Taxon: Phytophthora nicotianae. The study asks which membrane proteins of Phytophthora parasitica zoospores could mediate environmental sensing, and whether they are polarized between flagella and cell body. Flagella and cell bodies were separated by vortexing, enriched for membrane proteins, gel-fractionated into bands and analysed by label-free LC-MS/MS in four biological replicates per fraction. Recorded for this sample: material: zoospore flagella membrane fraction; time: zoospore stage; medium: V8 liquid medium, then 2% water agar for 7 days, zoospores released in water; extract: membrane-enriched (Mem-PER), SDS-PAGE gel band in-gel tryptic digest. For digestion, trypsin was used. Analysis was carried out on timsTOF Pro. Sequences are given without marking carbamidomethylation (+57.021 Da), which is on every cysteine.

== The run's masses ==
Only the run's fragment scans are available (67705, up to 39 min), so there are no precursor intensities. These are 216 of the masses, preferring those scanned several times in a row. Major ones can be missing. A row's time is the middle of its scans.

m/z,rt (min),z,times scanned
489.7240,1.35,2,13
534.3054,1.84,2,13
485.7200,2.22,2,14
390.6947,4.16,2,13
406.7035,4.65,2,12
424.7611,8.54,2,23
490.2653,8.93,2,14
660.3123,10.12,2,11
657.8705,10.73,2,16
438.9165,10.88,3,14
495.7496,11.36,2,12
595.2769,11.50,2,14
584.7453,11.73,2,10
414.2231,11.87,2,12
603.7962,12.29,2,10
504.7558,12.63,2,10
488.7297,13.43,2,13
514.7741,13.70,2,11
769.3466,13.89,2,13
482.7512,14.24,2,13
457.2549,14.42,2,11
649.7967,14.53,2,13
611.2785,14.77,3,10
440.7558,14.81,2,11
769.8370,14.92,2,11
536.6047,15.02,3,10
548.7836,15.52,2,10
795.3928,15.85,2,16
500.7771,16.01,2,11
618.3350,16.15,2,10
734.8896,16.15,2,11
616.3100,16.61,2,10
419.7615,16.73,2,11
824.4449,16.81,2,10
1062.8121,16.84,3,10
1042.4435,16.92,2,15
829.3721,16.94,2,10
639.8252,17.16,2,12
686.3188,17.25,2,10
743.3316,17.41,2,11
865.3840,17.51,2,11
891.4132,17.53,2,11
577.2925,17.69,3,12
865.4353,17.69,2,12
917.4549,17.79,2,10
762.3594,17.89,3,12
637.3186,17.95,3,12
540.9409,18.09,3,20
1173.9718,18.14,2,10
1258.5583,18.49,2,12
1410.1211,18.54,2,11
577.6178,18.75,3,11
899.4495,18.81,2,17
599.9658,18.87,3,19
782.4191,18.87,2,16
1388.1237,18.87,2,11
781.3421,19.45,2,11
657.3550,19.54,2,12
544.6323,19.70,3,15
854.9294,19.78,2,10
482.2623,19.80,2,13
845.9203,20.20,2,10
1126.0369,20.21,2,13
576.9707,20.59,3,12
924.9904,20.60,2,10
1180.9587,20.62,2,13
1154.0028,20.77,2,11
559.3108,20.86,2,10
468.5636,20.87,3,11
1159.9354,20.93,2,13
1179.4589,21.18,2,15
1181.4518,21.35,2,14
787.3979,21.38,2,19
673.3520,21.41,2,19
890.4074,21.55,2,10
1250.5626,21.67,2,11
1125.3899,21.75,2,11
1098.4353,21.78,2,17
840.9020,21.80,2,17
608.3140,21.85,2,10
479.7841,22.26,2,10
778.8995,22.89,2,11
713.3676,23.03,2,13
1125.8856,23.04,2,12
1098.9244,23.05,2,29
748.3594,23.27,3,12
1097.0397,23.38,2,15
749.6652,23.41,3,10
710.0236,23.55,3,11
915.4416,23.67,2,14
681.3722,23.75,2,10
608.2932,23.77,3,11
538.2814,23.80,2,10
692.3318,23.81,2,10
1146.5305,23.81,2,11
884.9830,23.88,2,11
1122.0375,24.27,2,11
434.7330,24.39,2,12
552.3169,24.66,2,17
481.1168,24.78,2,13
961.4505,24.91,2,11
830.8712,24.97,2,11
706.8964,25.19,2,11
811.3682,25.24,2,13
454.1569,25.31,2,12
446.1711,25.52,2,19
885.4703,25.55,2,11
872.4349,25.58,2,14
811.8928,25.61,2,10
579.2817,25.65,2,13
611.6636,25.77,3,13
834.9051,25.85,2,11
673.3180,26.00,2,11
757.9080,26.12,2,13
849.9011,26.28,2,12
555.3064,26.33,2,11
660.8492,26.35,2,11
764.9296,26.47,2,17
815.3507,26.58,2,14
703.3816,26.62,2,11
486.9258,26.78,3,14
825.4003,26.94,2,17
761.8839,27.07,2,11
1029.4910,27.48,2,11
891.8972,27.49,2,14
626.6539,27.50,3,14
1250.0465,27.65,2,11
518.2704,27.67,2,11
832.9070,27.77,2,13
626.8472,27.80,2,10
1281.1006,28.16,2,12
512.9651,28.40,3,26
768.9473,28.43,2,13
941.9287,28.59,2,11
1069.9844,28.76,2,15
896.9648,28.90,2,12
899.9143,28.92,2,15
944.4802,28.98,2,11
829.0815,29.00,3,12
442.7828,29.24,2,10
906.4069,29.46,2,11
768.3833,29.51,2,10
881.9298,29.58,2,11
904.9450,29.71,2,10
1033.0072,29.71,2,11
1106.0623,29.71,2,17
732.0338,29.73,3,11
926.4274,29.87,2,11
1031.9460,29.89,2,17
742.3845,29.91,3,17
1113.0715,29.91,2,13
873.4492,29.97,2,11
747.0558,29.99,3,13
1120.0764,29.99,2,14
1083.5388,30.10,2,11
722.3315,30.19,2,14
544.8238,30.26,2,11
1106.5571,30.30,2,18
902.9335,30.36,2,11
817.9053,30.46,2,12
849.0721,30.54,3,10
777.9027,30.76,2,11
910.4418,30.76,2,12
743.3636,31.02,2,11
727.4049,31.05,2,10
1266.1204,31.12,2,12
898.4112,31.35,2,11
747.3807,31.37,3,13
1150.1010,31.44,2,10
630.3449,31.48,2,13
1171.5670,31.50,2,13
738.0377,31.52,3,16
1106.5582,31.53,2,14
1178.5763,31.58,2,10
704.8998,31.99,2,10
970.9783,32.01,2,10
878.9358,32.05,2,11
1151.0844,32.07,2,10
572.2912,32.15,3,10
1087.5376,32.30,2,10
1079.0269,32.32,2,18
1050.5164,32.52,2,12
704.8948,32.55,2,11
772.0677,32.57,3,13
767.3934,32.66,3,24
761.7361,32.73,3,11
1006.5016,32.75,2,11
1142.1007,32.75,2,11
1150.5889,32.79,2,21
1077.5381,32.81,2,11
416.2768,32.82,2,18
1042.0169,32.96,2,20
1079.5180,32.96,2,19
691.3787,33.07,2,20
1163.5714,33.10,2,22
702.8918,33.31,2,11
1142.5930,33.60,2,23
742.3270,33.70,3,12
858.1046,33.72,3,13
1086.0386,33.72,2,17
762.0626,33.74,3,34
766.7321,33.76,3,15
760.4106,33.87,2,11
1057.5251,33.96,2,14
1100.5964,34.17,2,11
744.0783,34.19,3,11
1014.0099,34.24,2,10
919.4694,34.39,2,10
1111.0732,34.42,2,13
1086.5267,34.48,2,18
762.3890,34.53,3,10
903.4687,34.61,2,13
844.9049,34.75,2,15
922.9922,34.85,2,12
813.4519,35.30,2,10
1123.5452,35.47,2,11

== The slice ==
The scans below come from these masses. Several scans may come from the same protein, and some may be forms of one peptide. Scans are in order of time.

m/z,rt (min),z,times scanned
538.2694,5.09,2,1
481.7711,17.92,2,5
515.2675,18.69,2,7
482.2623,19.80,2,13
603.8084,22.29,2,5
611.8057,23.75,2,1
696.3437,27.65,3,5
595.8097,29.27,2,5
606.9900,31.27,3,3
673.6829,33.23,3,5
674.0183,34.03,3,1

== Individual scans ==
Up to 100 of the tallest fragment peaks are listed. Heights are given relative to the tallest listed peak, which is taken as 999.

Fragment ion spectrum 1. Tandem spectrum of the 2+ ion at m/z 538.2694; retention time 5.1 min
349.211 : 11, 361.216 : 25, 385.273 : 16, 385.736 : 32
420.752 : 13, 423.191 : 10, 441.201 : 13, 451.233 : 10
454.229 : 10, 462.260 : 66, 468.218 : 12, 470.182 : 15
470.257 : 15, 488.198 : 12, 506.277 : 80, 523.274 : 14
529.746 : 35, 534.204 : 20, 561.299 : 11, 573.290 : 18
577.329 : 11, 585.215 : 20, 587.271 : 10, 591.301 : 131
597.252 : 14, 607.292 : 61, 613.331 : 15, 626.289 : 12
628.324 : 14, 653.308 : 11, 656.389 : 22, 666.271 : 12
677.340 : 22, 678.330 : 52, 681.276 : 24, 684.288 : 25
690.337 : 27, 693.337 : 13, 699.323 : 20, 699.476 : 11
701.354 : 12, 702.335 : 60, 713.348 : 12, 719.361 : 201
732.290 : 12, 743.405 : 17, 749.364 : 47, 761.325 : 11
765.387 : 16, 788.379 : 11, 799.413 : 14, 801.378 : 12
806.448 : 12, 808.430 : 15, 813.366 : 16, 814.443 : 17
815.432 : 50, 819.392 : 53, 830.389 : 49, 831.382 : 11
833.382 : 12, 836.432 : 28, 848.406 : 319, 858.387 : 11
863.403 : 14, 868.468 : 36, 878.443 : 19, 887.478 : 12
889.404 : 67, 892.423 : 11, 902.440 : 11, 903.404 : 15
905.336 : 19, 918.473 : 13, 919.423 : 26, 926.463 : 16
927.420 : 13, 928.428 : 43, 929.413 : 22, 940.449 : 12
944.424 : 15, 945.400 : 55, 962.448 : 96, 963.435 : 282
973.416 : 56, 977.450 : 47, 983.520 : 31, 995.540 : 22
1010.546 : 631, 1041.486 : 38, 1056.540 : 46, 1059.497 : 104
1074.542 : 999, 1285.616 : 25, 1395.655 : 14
Top hit: LNEQETVDK
Probability: 99%
Protein: Uncharacterized protein (L914_09889, W2IWL4)
Interpreted peaks:
462.260: y4
488.198: internal EQET
573.290: y5-H2O
591.301: y5
597.252: b5-NH3
701.354: y6-H2O
702.335: y6-NH3
719.361: y6
830.389: y7-H2O
831.382: y7-NH3
848.406: y7
962.448: y8

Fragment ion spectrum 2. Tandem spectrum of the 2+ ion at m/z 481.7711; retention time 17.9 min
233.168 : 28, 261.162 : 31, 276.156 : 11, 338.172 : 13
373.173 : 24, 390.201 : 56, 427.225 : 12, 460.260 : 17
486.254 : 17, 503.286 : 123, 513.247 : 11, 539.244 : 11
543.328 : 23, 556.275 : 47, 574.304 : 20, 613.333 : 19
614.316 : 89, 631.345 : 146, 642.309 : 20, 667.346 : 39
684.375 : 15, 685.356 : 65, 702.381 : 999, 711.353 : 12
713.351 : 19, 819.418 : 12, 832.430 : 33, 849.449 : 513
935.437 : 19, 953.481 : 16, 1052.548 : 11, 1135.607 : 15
Top hit: LFAQLNEK
Probability: 99%
Protein: Uncharacterized protein (L914_09889, W2IWL4)
Interpreted peaks:
233.168: a2
261.162: b2
276.156: y2
373.173: y3-NH3
390.201: y3
460.260: b4
486.254: y4-NH3
503.286: y4
613.333: y5-H2O
614.316: y5-NH3
631.345: y5
684.375: y6-H2O
685.356: y6-NH3
702.381: y6
832.430: y7-NH3
849.449: y7

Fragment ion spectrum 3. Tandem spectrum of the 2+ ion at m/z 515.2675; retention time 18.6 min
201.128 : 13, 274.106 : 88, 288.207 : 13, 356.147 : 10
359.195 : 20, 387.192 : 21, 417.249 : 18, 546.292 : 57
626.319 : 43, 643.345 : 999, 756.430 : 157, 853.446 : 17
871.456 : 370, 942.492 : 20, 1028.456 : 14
Top hit: SADLPEELR
Probability: 99%
Protein: Uncharacterized protein (L914_09889, W2IWL4)
Interpreted peaks:
274.106: b3
288.207: y2
356.147: internal PEE
359.195: a4
387.192: b4
417.249: y3
546.292: y4
626.319: y5-NH3
643.345: y5
756.430: y6
853.446: y7-H2O
871.456: y7
942.492: y8

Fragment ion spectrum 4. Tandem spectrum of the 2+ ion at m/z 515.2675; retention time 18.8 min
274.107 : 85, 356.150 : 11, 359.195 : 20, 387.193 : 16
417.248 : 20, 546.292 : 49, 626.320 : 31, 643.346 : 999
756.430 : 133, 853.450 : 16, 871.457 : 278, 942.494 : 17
The same precursor as scan 3 and at about the same time. Shared peaks include that scan's b3, b4, y3, y4, y5, y6, y7 and y8.
Top hit: SADLPEELR
Probability: 99%
Protein: Uncharacterized protein (L914_09889, W2IWL4)
Interpreted peaks:
274.107: b3
356.150: internal PEE
359.195: a4
387.193: b4
417.248: y3
546.292: y4
626.320: y5-NH3
643.346: y5
756.430: y6
853.450: y7-H2O
871.457: y7
942.494: y8

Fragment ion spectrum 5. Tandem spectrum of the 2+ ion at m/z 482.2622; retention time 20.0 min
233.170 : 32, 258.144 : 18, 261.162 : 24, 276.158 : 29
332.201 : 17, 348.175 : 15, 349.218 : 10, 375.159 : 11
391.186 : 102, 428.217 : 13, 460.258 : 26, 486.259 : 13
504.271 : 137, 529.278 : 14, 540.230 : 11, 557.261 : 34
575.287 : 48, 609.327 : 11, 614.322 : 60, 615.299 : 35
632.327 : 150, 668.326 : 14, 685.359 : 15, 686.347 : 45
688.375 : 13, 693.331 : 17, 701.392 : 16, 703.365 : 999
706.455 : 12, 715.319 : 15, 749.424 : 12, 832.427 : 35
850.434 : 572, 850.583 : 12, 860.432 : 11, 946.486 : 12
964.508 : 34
Relative to scan 2, this peptide measures about 0.98 Da heavier. Recurring here: that scan's b2, b4 and y2. Moved by the same mass: scan 2's y3 to 391.186, y4 to 504.271, y5 to 632.327, y6 to 703.365, y7 to 850.434.
Top hit: LFAQLN(+0.98)EK
Probability: 99%
Protein: Uncharacterized protein (L914_09889, W2IWL4)
Interpreted peaks:
233.170: a2
258.144: y2-H2O
261.162: b2
276.158: y2
332.201: b3
391.186: y3
428.217: internal AQLN(+0.98)
460.258: b4
486.259: y4-H2O
504.271: y4
614.322: y5-H2O
615.299: y5-NH3
632.327: y5
685.359: y6-H2O
686.347: y6-NH3
688.375: b6
703.365: y6
832.427: y7-H2O
850.434: y7

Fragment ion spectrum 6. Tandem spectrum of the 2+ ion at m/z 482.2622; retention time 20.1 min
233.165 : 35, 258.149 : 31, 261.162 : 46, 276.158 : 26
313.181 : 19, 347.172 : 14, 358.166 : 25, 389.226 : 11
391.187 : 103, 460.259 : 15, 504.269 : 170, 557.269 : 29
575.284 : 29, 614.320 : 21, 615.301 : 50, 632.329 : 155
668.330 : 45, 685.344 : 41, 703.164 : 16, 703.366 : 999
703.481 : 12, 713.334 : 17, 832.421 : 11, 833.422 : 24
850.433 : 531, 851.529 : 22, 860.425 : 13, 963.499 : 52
Same precursor as scan 5 and at about the same time. Shared peaks include that scan's b2, b4, y2, y3, y4, y5, y6 and y7.
Top hit: LFAQLN(+0.98)EK
Probability: 99%
Protein: Uncharacterized protein (L914_09889, W2IWL4)
Interpreted peaks:
233.165: a2
258.149: y2-H2O
261.162: b2
276.158: y2
347.172: internal FAQ
358.166: internal LN(+0.98)E
391.187: y3
460.259: b4
504.269: y4
614.320: y5-H2O
615.301: y5-NH3
632.329: y5
703.366: y6
832.421: y7-H2O
850.433: y7

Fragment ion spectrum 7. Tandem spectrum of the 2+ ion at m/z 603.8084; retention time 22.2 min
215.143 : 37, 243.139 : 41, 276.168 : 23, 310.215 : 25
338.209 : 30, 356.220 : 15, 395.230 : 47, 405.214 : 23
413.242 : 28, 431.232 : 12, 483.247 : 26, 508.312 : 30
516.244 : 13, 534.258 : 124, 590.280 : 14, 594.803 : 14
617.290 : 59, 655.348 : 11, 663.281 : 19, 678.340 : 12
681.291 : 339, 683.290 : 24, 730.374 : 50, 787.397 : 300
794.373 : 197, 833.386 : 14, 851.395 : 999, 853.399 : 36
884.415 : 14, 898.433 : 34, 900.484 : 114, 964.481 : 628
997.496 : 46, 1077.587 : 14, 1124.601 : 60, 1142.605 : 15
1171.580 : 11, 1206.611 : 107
Top hit: ELIGLM(+15.99)EETR
Probability: 99%
Protein: Uncharacterized protein (L914_09889, W2IWL4)
Interpreted peaks:
215.143: a2
276.168: y2
338.209: b3-H2O
356.220: b3
395.230: b4-H2O
405.214: y3
413.242: b4
431.232: internal IGLM(+15.99)
508.312: b5-H2O
516.244: y4-H2O
534.258: y4
594.803: p-H2O++
617.290: y5-CH4SO
655.348: b6-H2O
663.281: y5-H2O
681.291: y5
730.374: y6-CH4SO
787.397: y7-CH4SO
794.373: y6
833.386: y7-H2O
851.395: y7
900.484: y8-CH4SO
964.481: y8
1206.611: p

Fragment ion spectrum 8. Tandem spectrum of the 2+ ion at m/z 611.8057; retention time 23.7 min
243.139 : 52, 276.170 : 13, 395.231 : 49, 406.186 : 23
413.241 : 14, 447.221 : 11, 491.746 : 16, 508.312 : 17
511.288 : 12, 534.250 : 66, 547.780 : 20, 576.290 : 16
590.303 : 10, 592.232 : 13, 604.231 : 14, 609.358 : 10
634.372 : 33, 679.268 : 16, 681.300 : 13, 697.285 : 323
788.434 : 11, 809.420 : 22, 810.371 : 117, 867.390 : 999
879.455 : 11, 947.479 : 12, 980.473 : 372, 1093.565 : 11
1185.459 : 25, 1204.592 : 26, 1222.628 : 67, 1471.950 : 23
Relative to scan 7, the neutral mass is about 15.99 Da heavier. Recurring here: that scan's b4, y2 and y4. Shifted by that mass: that scan's y5 to 697.285, y6 to 810.371, y7 to 867.390, y8 to 980.473.
Top hit: ELIGLM(+31.99)EETR
Probability: 90%
Protein: Uncharacterized protein (L914_09889, W2IWL4)
Interpreted peaks:
276.170: y2
395.231: b4-H2O
413.241: b4
508.312: b5-H2O
534.250: y4
679.268: y5-H2O
697.285: y5
810.371: y6
867.390: y7
980.473: y8
1093.565: y9

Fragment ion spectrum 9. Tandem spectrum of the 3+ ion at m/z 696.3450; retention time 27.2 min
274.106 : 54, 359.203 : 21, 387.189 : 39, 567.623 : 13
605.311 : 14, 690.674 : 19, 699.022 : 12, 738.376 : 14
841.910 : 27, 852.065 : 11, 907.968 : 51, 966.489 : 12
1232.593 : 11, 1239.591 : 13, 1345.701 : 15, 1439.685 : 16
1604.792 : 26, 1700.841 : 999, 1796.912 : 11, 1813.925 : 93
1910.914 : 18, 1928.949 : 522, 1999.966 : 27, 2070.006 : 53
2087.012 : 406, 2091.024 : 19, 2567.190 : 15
Top hit: SADLPEELRLNEQ(+0.98)ETVDK
Probability: 40%
Competing matches: SADLPEELRLN(+0.98)EQETVDK (40%)
Same sequence; the site is what is uncertain.
Protein: Uncharacterized protein (L914_09889, W2IWL4), if the peptide is right
Interpreted peaks for the first candidate:
274.106: b3
387.189: b4
605.311: y15+++
690.674: p-NH3+++
1345.701: y11
1700.841: y14
1796.912: y15-NH3
1813.925: y15
1928.949: y16
2087.012: p

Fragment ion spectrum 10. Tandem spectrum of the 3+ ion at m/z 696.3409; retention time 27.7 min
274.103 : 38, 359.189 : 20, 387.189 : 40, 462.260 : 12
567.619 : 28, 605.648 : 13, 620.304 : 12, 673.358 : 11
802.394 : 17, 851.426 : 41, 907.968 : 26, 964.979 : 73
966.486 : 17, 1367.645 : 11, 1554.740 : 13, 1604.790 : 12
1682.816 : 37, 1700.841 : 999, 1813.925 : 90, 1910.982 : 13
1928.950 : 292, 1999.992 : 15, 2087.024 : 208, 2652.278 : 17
Top hit: SADLPEELRLNEQ(+0.98)ETVDK
Probability: 45%
Competing matches: SADLPEELRLN(+0.98)EQETVDK (40%)
Same sequence; the site is what is uncertain.
Protein: Uncharacterized protein (L914_09889, W2IWL4)
Interpreted peaks for the first candidate:
274.103: b3
387.189: b4
462.260: y4
673.358: y11++
802.394: y13++
964.979: y16++
1682.816: y14-H2O
1700.841: y14
1813.925: y15
1928.950: y16
1999.992: y17
2087.024: p

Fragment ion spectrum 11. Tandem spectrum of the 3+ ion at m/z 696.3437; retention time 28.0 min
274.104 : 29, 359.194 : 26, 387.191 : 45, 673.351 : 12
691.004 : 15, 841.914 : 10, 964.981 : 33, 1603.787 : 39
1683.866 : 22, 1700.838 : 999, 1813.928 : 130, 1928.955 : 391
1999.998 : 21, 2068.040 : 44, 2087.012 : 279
Top hit: SADLPEELRLN(+0.98)EQETVDK
Probability: 40%
Competing matches: SADLPEELRLNEQ(+0.98)ETVDK (40%)
Same sequence; the site is what is uncertain.
Protein: Uncharacterized protein (L914_09889, W2IWL4)
Interpreted peaks for the first candidate:
274.104: b3
359.194: a4
387.191: b4
673.351: y11++
841.914: y14-H2O++
964.981: y16++
1603.787: y13
1700.838: y14
1813.928: y15
1928.955: y16
1999.998: y17
2087.012: p

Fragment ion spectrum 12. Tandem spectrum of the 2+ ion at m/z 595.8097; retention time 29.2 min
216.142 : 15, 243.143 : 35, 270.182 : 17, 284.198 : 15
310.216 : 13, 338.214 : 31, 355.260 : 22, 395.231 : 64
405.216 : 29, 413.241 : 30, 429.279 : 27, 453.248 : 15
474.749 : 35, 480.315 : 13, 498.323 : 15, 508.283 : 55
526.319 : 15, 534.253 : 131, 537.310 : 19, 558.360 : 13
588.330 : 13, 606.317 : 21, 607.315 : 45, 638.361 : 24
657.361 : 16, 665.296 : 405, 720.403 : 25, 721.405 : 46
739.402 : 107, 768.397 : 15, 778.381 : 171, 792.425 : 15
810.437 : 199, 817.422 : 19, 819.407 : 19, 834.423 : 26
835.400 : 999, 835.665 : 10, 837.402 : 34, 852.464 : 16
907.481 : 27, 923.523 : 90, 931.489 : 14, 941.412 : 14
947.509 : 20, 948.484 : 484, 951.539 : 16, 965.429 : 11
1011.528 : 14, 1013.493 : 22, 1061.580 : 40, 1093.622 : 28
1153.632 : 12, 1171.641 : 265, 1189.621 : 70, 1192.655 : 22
Relative to scan 7, this peptide measures about 16.00 Da lighter. Recurring here: scan 7's b4, y3 and y4. Moved by the same mass: scan 7's y5 to 665.296, y6 to 778.381, y7 to 835.400, y8 to 948.484.
Top hit: ELIGLMEETR
Probability: 99%
Protein: Uncharacterized protein (L914_09889, W2IWL4)
Interpreted peaks:
284.198: internal LIG
338.214: b3-H2O
395.231: b4-H2O
405.216: y3
413.241: b4
474.749: y8++
526.319: b5
534.253: y4
657.361: b6
665.296: y5
768.397: b7-H2O
778.381: y6
835.400: y7
948.484: y8
1061.580: y9

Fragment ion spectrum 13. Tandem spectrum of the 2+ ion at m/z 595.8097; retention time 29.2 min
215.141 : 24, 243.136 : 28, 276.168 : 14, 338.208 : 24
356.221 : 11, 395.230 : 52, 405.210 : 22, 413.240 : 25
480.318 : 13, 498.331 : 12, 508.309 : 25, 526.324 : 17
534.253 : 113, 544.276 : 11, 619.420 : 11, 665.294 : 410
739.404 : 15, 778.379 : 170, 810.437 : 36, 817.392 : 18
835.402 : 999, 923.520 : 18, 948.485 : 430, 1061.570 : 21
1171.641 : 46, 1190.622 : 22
The same precursor as scan 12 and at about the same time. Shared peaks include scan 12's b5, y3, y4, y5, y6, y7, y8 and y9.
Top hit: ELIGLMEETR
Probability: 99%
Protein: Uncharacterized protein (L914_09889, W2IWL4)
Interpreted peaks:
215.141: a2
243.136: b2
276.168: y2
338.208: b3-H2O
356.221: b3
395.230: b4-H2O
405.210: y3
413.240: b4
498.331: a5
508.309: b5-H2O
526.324: b5
534.253: y4
665.294: y5
778.379: y6
817.392: y7-H2O
835.402: y7
948.485: y8
1061.570: y9

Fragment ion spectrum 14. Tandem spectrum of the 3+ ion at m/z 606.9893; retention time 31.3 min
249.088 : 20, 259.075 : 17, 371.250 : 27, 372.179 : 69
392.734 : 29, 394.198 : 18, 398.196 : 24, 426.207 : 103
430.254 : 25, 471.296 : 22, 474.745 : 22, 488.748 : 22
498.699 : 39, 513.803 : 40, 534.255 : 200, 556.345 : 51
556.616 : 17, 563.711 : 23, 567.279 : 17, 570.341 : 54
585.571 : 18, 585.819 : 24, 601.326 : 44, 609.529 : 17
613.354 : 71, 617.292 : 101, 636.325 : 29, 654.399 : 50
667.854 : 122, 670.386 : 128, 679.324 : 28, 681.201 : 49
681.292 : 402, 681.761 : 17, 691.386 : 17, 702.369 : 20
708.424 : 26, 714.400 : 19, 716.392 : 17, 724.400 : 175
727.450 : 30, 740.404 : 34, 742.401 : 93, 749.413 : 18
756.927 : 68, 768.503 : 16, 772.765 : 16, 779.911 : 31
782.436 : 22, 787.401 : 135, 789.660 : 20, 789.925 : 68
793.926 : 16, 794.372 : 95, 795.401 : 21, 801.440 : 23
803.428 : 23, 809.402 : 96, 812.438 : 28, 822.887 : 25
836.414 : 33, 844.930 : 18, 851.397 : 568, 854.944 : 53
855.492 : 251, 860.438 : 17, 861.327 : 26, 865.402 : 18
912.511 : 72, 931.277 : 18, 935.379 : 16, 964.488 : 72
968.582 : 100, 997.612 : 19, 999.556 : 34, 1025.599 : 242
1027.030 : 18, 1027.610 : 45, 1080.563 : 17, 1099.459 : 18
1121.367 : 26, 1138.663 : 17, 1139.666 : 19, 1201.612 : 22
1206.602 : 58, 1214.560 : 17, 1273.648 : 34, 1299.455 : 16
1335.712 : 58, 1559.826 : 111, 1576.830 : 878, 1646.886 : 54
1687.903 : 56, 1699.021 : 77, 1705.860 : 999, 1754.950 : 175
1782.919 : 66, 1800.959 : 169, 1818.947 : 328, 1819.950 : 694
Relative to scan 7, this peptide measures about 612.34 Da heavier. Shared peaks include scan 7's y4, y5, y6, y7 and y8. Moved by the same mass: that scan's b3 to 968.582 (b8 here), b4 to 1025.599 (b9 here).
Top hit: IEELKELIGLM(+15.99)EETR
Probability: 99%
Protein: Uncharacterized protein (L914_09889, W2IWL4)
Interpreted peaks:
372.179: b3
426.207: y7++
534.255: y4
601.326: p-NH3+++
613.354: b5
617.292: y5-CH4SO
667.854: y11++
681.292: y5
724.400: y12++
742.401: b6
779.911: y13-H2O++
787.401: y7-CH4SO
794.372: y6
844.930: y14-NH3++
851.397: y7
855.492: b7
964.488: y8
968.582: b8
1025.599: b9
1138.663: b10
1139.666: b10 isotope
1206.602: y10
1559.826: y13-NH3
1576.830: y13
1705.860: y14

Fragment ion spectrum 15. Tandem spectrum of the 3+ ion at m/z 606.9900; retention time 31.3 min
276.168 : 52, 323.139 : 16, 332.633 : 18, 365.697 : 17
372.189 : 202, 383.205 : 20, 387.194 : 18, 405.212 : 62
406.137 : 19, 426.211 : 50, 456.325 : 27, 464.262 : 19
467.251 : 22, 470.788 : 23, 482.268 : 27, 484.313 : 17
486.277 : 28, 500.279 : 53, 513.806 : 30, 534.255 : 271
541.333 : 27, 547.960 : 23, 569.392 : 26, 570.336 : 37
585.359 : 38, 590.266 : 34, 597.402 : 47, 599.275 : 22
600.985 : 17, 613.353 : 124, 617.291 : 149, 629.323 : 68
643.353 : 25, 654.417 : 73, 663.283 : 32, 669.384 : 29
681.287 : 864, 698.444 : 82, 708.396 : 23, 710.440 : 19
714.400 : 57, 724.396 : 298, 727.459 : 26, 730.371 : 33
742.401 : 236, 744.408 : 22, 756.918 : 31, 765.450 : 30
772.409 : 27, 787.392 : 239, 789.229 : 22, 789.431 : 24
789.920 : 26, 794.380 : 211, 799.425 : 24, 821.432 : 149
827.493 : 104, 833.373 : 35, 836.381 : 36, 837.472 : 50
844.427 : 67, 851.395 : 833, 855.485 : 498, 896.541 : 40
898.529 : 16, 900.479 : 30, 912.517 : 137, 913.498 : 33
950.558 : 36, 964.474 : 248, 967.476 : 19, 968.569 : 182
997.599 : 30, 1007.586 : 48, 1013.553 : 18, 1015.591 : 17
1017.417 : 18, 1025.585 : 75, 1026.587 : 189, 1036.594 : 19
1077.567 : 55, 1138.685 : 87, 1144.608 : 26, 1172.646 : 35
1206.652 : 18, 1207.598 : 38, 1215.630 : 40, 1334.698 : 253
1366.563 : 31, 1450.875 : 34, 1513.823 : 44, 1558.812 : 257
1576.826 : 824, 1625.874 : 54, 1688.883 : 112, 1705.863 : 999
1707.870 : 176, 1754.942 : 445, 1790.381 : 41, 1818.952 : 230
The same precursor as scan 14 and at about the same time. Recurring here: that scan's y4, y5, y6, y7, y8, y12++, y13 and y14.
Top hit: IEELKELIGLM(+15.99)EETR
Probability: 99%
Protein: Uncharacterized protein (L914_09889, W2IWL4)
Interpreted peaks:
276.168: y2
332.633: y5-NH3++
387.194: y3-H2O
405.212: y3
467.251: b4-H2O
484.313: internal LKEL
534.255: y4
585.359: a5
600.985: p-H2O+++
613.353: b5
617.291: y5-CH4SO
643.353: b11++
663.283: y5-H2O
681.287: y5
714.400: a6
724.396: y12++
730.371: y6-CH4SO
742.401: b6
772.409: b13++
787.392: y7-CH4SO
794.380: y6
827.493: a7
833.373: y7-H2O
837.472: b7-H2O
844.427: y14-H2O++
851.395: y7
855.485: b7
900.479: y8-CH4SO
950.558: b8-H2O
964.474: y8
968.569: b8
997.599: a9
1007.586: b9-H2O
1025.585: b9
1077.567: y9
1138.685: b10
1334.698: y11
1558.812: y13-H2O
1576.826: y13
1705.863: y14
1818.952: p

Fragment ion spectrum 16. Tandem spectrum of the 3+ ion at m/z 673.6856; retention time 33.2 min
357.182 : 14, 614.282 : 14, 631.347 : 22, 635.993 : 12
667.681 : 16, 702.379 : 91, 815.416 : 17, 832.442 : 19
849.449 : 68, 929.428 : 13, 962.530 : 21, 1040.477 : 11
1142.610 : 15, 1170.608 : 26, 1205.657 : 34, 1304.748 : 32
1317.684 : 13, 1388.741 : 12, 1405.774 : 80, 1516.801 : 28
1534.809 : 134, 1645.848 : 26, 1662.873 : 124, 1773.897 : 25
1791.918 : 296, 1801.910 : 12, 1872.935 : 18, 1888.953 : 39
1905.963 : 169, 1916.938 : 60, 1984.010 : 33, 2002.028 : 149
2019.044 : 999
Compared with scan 1, the neutral mass is about 943.51 Da heavier. Shifted by that mass: scan 1's y4 to 1405.774 (y12 here), y5 to 1534.809 (y13 here), y6 to 1662.873 (y14 here), y7 to 1791.918 (y15 here), y8 to 1905.963 (y16 here).
Top hit: LNEQETVDKLFAQLNEK
Probability: 99%
Protein: Uncharacterized protein (L914_09889, W2IWL4)
Interpreted peaks:
357.182: b3
614.282: b5
631.347: y5
635.993: y16+++
667.681: p-H2O+++
702.379: y6
815.416: b14++
849.449: y7
929.428: b8
962.530: y8
1040.477: b9-NH3
1142.610: a10
1170.608: b10
1205.657: y10
1317.684: b11
1388.741: y12-NH3
1405.774: y12
1516.801: y13-H2O
1534.809: y13
1645.848: y14-NH3
1662.873: y14
1773.897: y15-H2O
1791.918: y15
1872.935: b16
1888.953: y16-NH3
1905.963: y16
2019.044: p

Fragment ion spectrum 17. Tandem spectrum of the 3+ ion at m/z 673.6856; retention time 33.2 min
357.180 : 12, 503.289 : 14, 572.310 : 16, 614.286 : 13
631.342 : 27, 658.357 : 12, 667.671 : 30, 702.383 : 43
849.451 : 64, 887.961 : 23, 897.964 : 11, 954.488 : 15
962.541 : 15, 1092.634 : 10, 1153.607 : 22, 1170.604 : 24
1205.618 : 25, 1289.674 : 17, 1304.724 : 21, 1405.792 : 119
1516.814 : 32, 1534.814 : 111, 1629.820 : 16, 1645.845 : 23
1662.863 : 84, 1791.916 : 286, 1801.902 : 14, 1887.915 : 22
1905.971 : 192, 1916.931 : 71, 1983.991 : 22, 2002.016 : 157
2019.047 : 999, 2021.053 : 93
The same precursor as scan 16 and at about the same time. The peaks in common include that scan's y6, y7, y8, y12, y13, y14, y15 and y16.
Top hit: LNEQETVDKLFAQLNEK
Probability: 99%
Protein: Uncharacterized protein (L914_09889, W2IWL4)
Interpreted peaks:
357.180: b3
503.289: y4
614.286: b5
631.342: y5
667.671: p-H2O+++
702.383: y6
849.451: y7
887.961: y15-NH3++
962.541: y8
1170.604: b10
1304.724: y11
1405.792: y12
1516.814: y13-H2O
1534.814: y13
1645.845: y14-NH3
1662.863: y14
1791.916: y15
1887.915: y16-H2O
1905.971: y16
2019.047: p

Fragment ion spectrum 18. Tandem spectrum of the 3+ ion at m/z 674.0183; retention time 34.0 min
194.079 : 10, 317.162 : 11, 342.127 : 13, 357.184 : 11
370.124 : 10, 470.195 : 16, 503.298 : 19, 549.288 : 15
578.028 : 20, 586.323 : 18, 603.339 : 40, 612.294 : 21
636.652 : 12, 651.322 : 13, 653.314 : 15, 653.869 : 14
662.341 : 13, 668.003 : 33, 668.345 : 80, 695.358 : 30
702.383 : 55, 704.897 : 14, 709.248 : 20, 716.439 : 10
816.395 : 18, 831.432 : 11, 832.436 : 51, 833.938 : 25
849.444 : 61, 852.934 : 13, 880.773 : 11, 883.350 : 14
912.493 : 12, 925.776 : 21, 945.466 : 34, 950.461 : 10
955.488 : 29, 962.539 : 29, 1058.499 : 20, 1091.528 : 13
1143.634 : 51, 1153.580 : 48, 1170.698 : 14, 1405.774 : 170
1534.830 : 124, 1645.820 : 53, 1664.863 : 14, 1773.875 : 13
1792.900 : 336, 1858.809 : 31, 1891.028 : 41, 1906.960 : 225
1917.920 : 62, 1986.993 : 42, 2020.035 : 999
Compared with scan 16, the neutral mass is about 1.00 Da heavier. The peaks in common include scan 16's b3, y6, y7, y8, y12 and y13. Moved by the same mass: scan 16's y15 to 1792.900, y16 to 1906.960.
Top hit: LNEQ(+0.98)ETVDKLFAQLNEK
Probability: 95%
Protein: Uncharacterized protein (L914_09889, W2IWL4)
Interpreted peaks:
357.184: b3
603.339: y10++
651.322: b11-NH3++
668.003: p-H2O+++
668.345: p-NH3+++
695.358: b12++
702.383: y6
831.432: y7-H2O
832.436: y14++
849.444: y7
945.466: y16-NH3++
962.539: y8
1058.499: b9
1153.580: b10-H2O
1405.774: y12
1534.830: y13
1645.820: y14-H2O
1792.900: y15
1906.960: y16
2020.035: p

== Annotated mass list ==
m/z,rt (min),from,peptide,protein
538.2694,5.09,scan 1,LNEQETVDK,Uncharacterized protein (W2IWL4)
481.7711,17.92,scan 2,LFAQLNEK,Uncharacterized protein (W2IWL4)
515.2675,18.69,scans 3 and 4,SADLPEELR,Uncharacterized protein (W2IWL4)
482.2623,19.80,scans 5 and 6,LFAQLN(+0.98)EK,Uncharacterized protein (W2IWL4)
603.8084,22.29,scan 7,ELIGLM(+15.99)EETR,Uncharacterized protein (W2IWL4)
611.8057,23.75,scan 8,ELIGLM(+31.99)EETR,Uncharacterized protein (W2IWL4)
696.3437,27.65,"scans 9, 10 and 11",SADLPEELRLNEQ(+0.98)ETVDK (site uncertain),Uncharacterized protein (W2IWL4)
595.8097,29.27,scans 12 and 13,ELIGLMEETR,Uncharacterized protein (W2IWL4)
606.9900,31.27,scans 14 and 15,IEELKELIGLM(+15.99)EETR,Uncharacterized protein (W2IWL4)
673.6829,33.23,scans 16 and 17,LNEQETVDKLFAQLNEK,Uncharacterized protein (W2IWL4)
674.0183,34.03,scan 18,LNEQ(+0.98)ETVDKLFAQLNEK,Uncharacterized protein (W2IWL4)

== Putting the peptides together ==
- Scans 1, 2, 3, 4, 5, 6, 7, 8, 10, 11, 12, 13, 14, 15, 16, 17 and 18: 7 peptides of Uncharacterized protein (L914_09889, W2IWL4). These scans cover residues 101-126 and 134-148 of its 183 residues. Scan 9 may belong here too.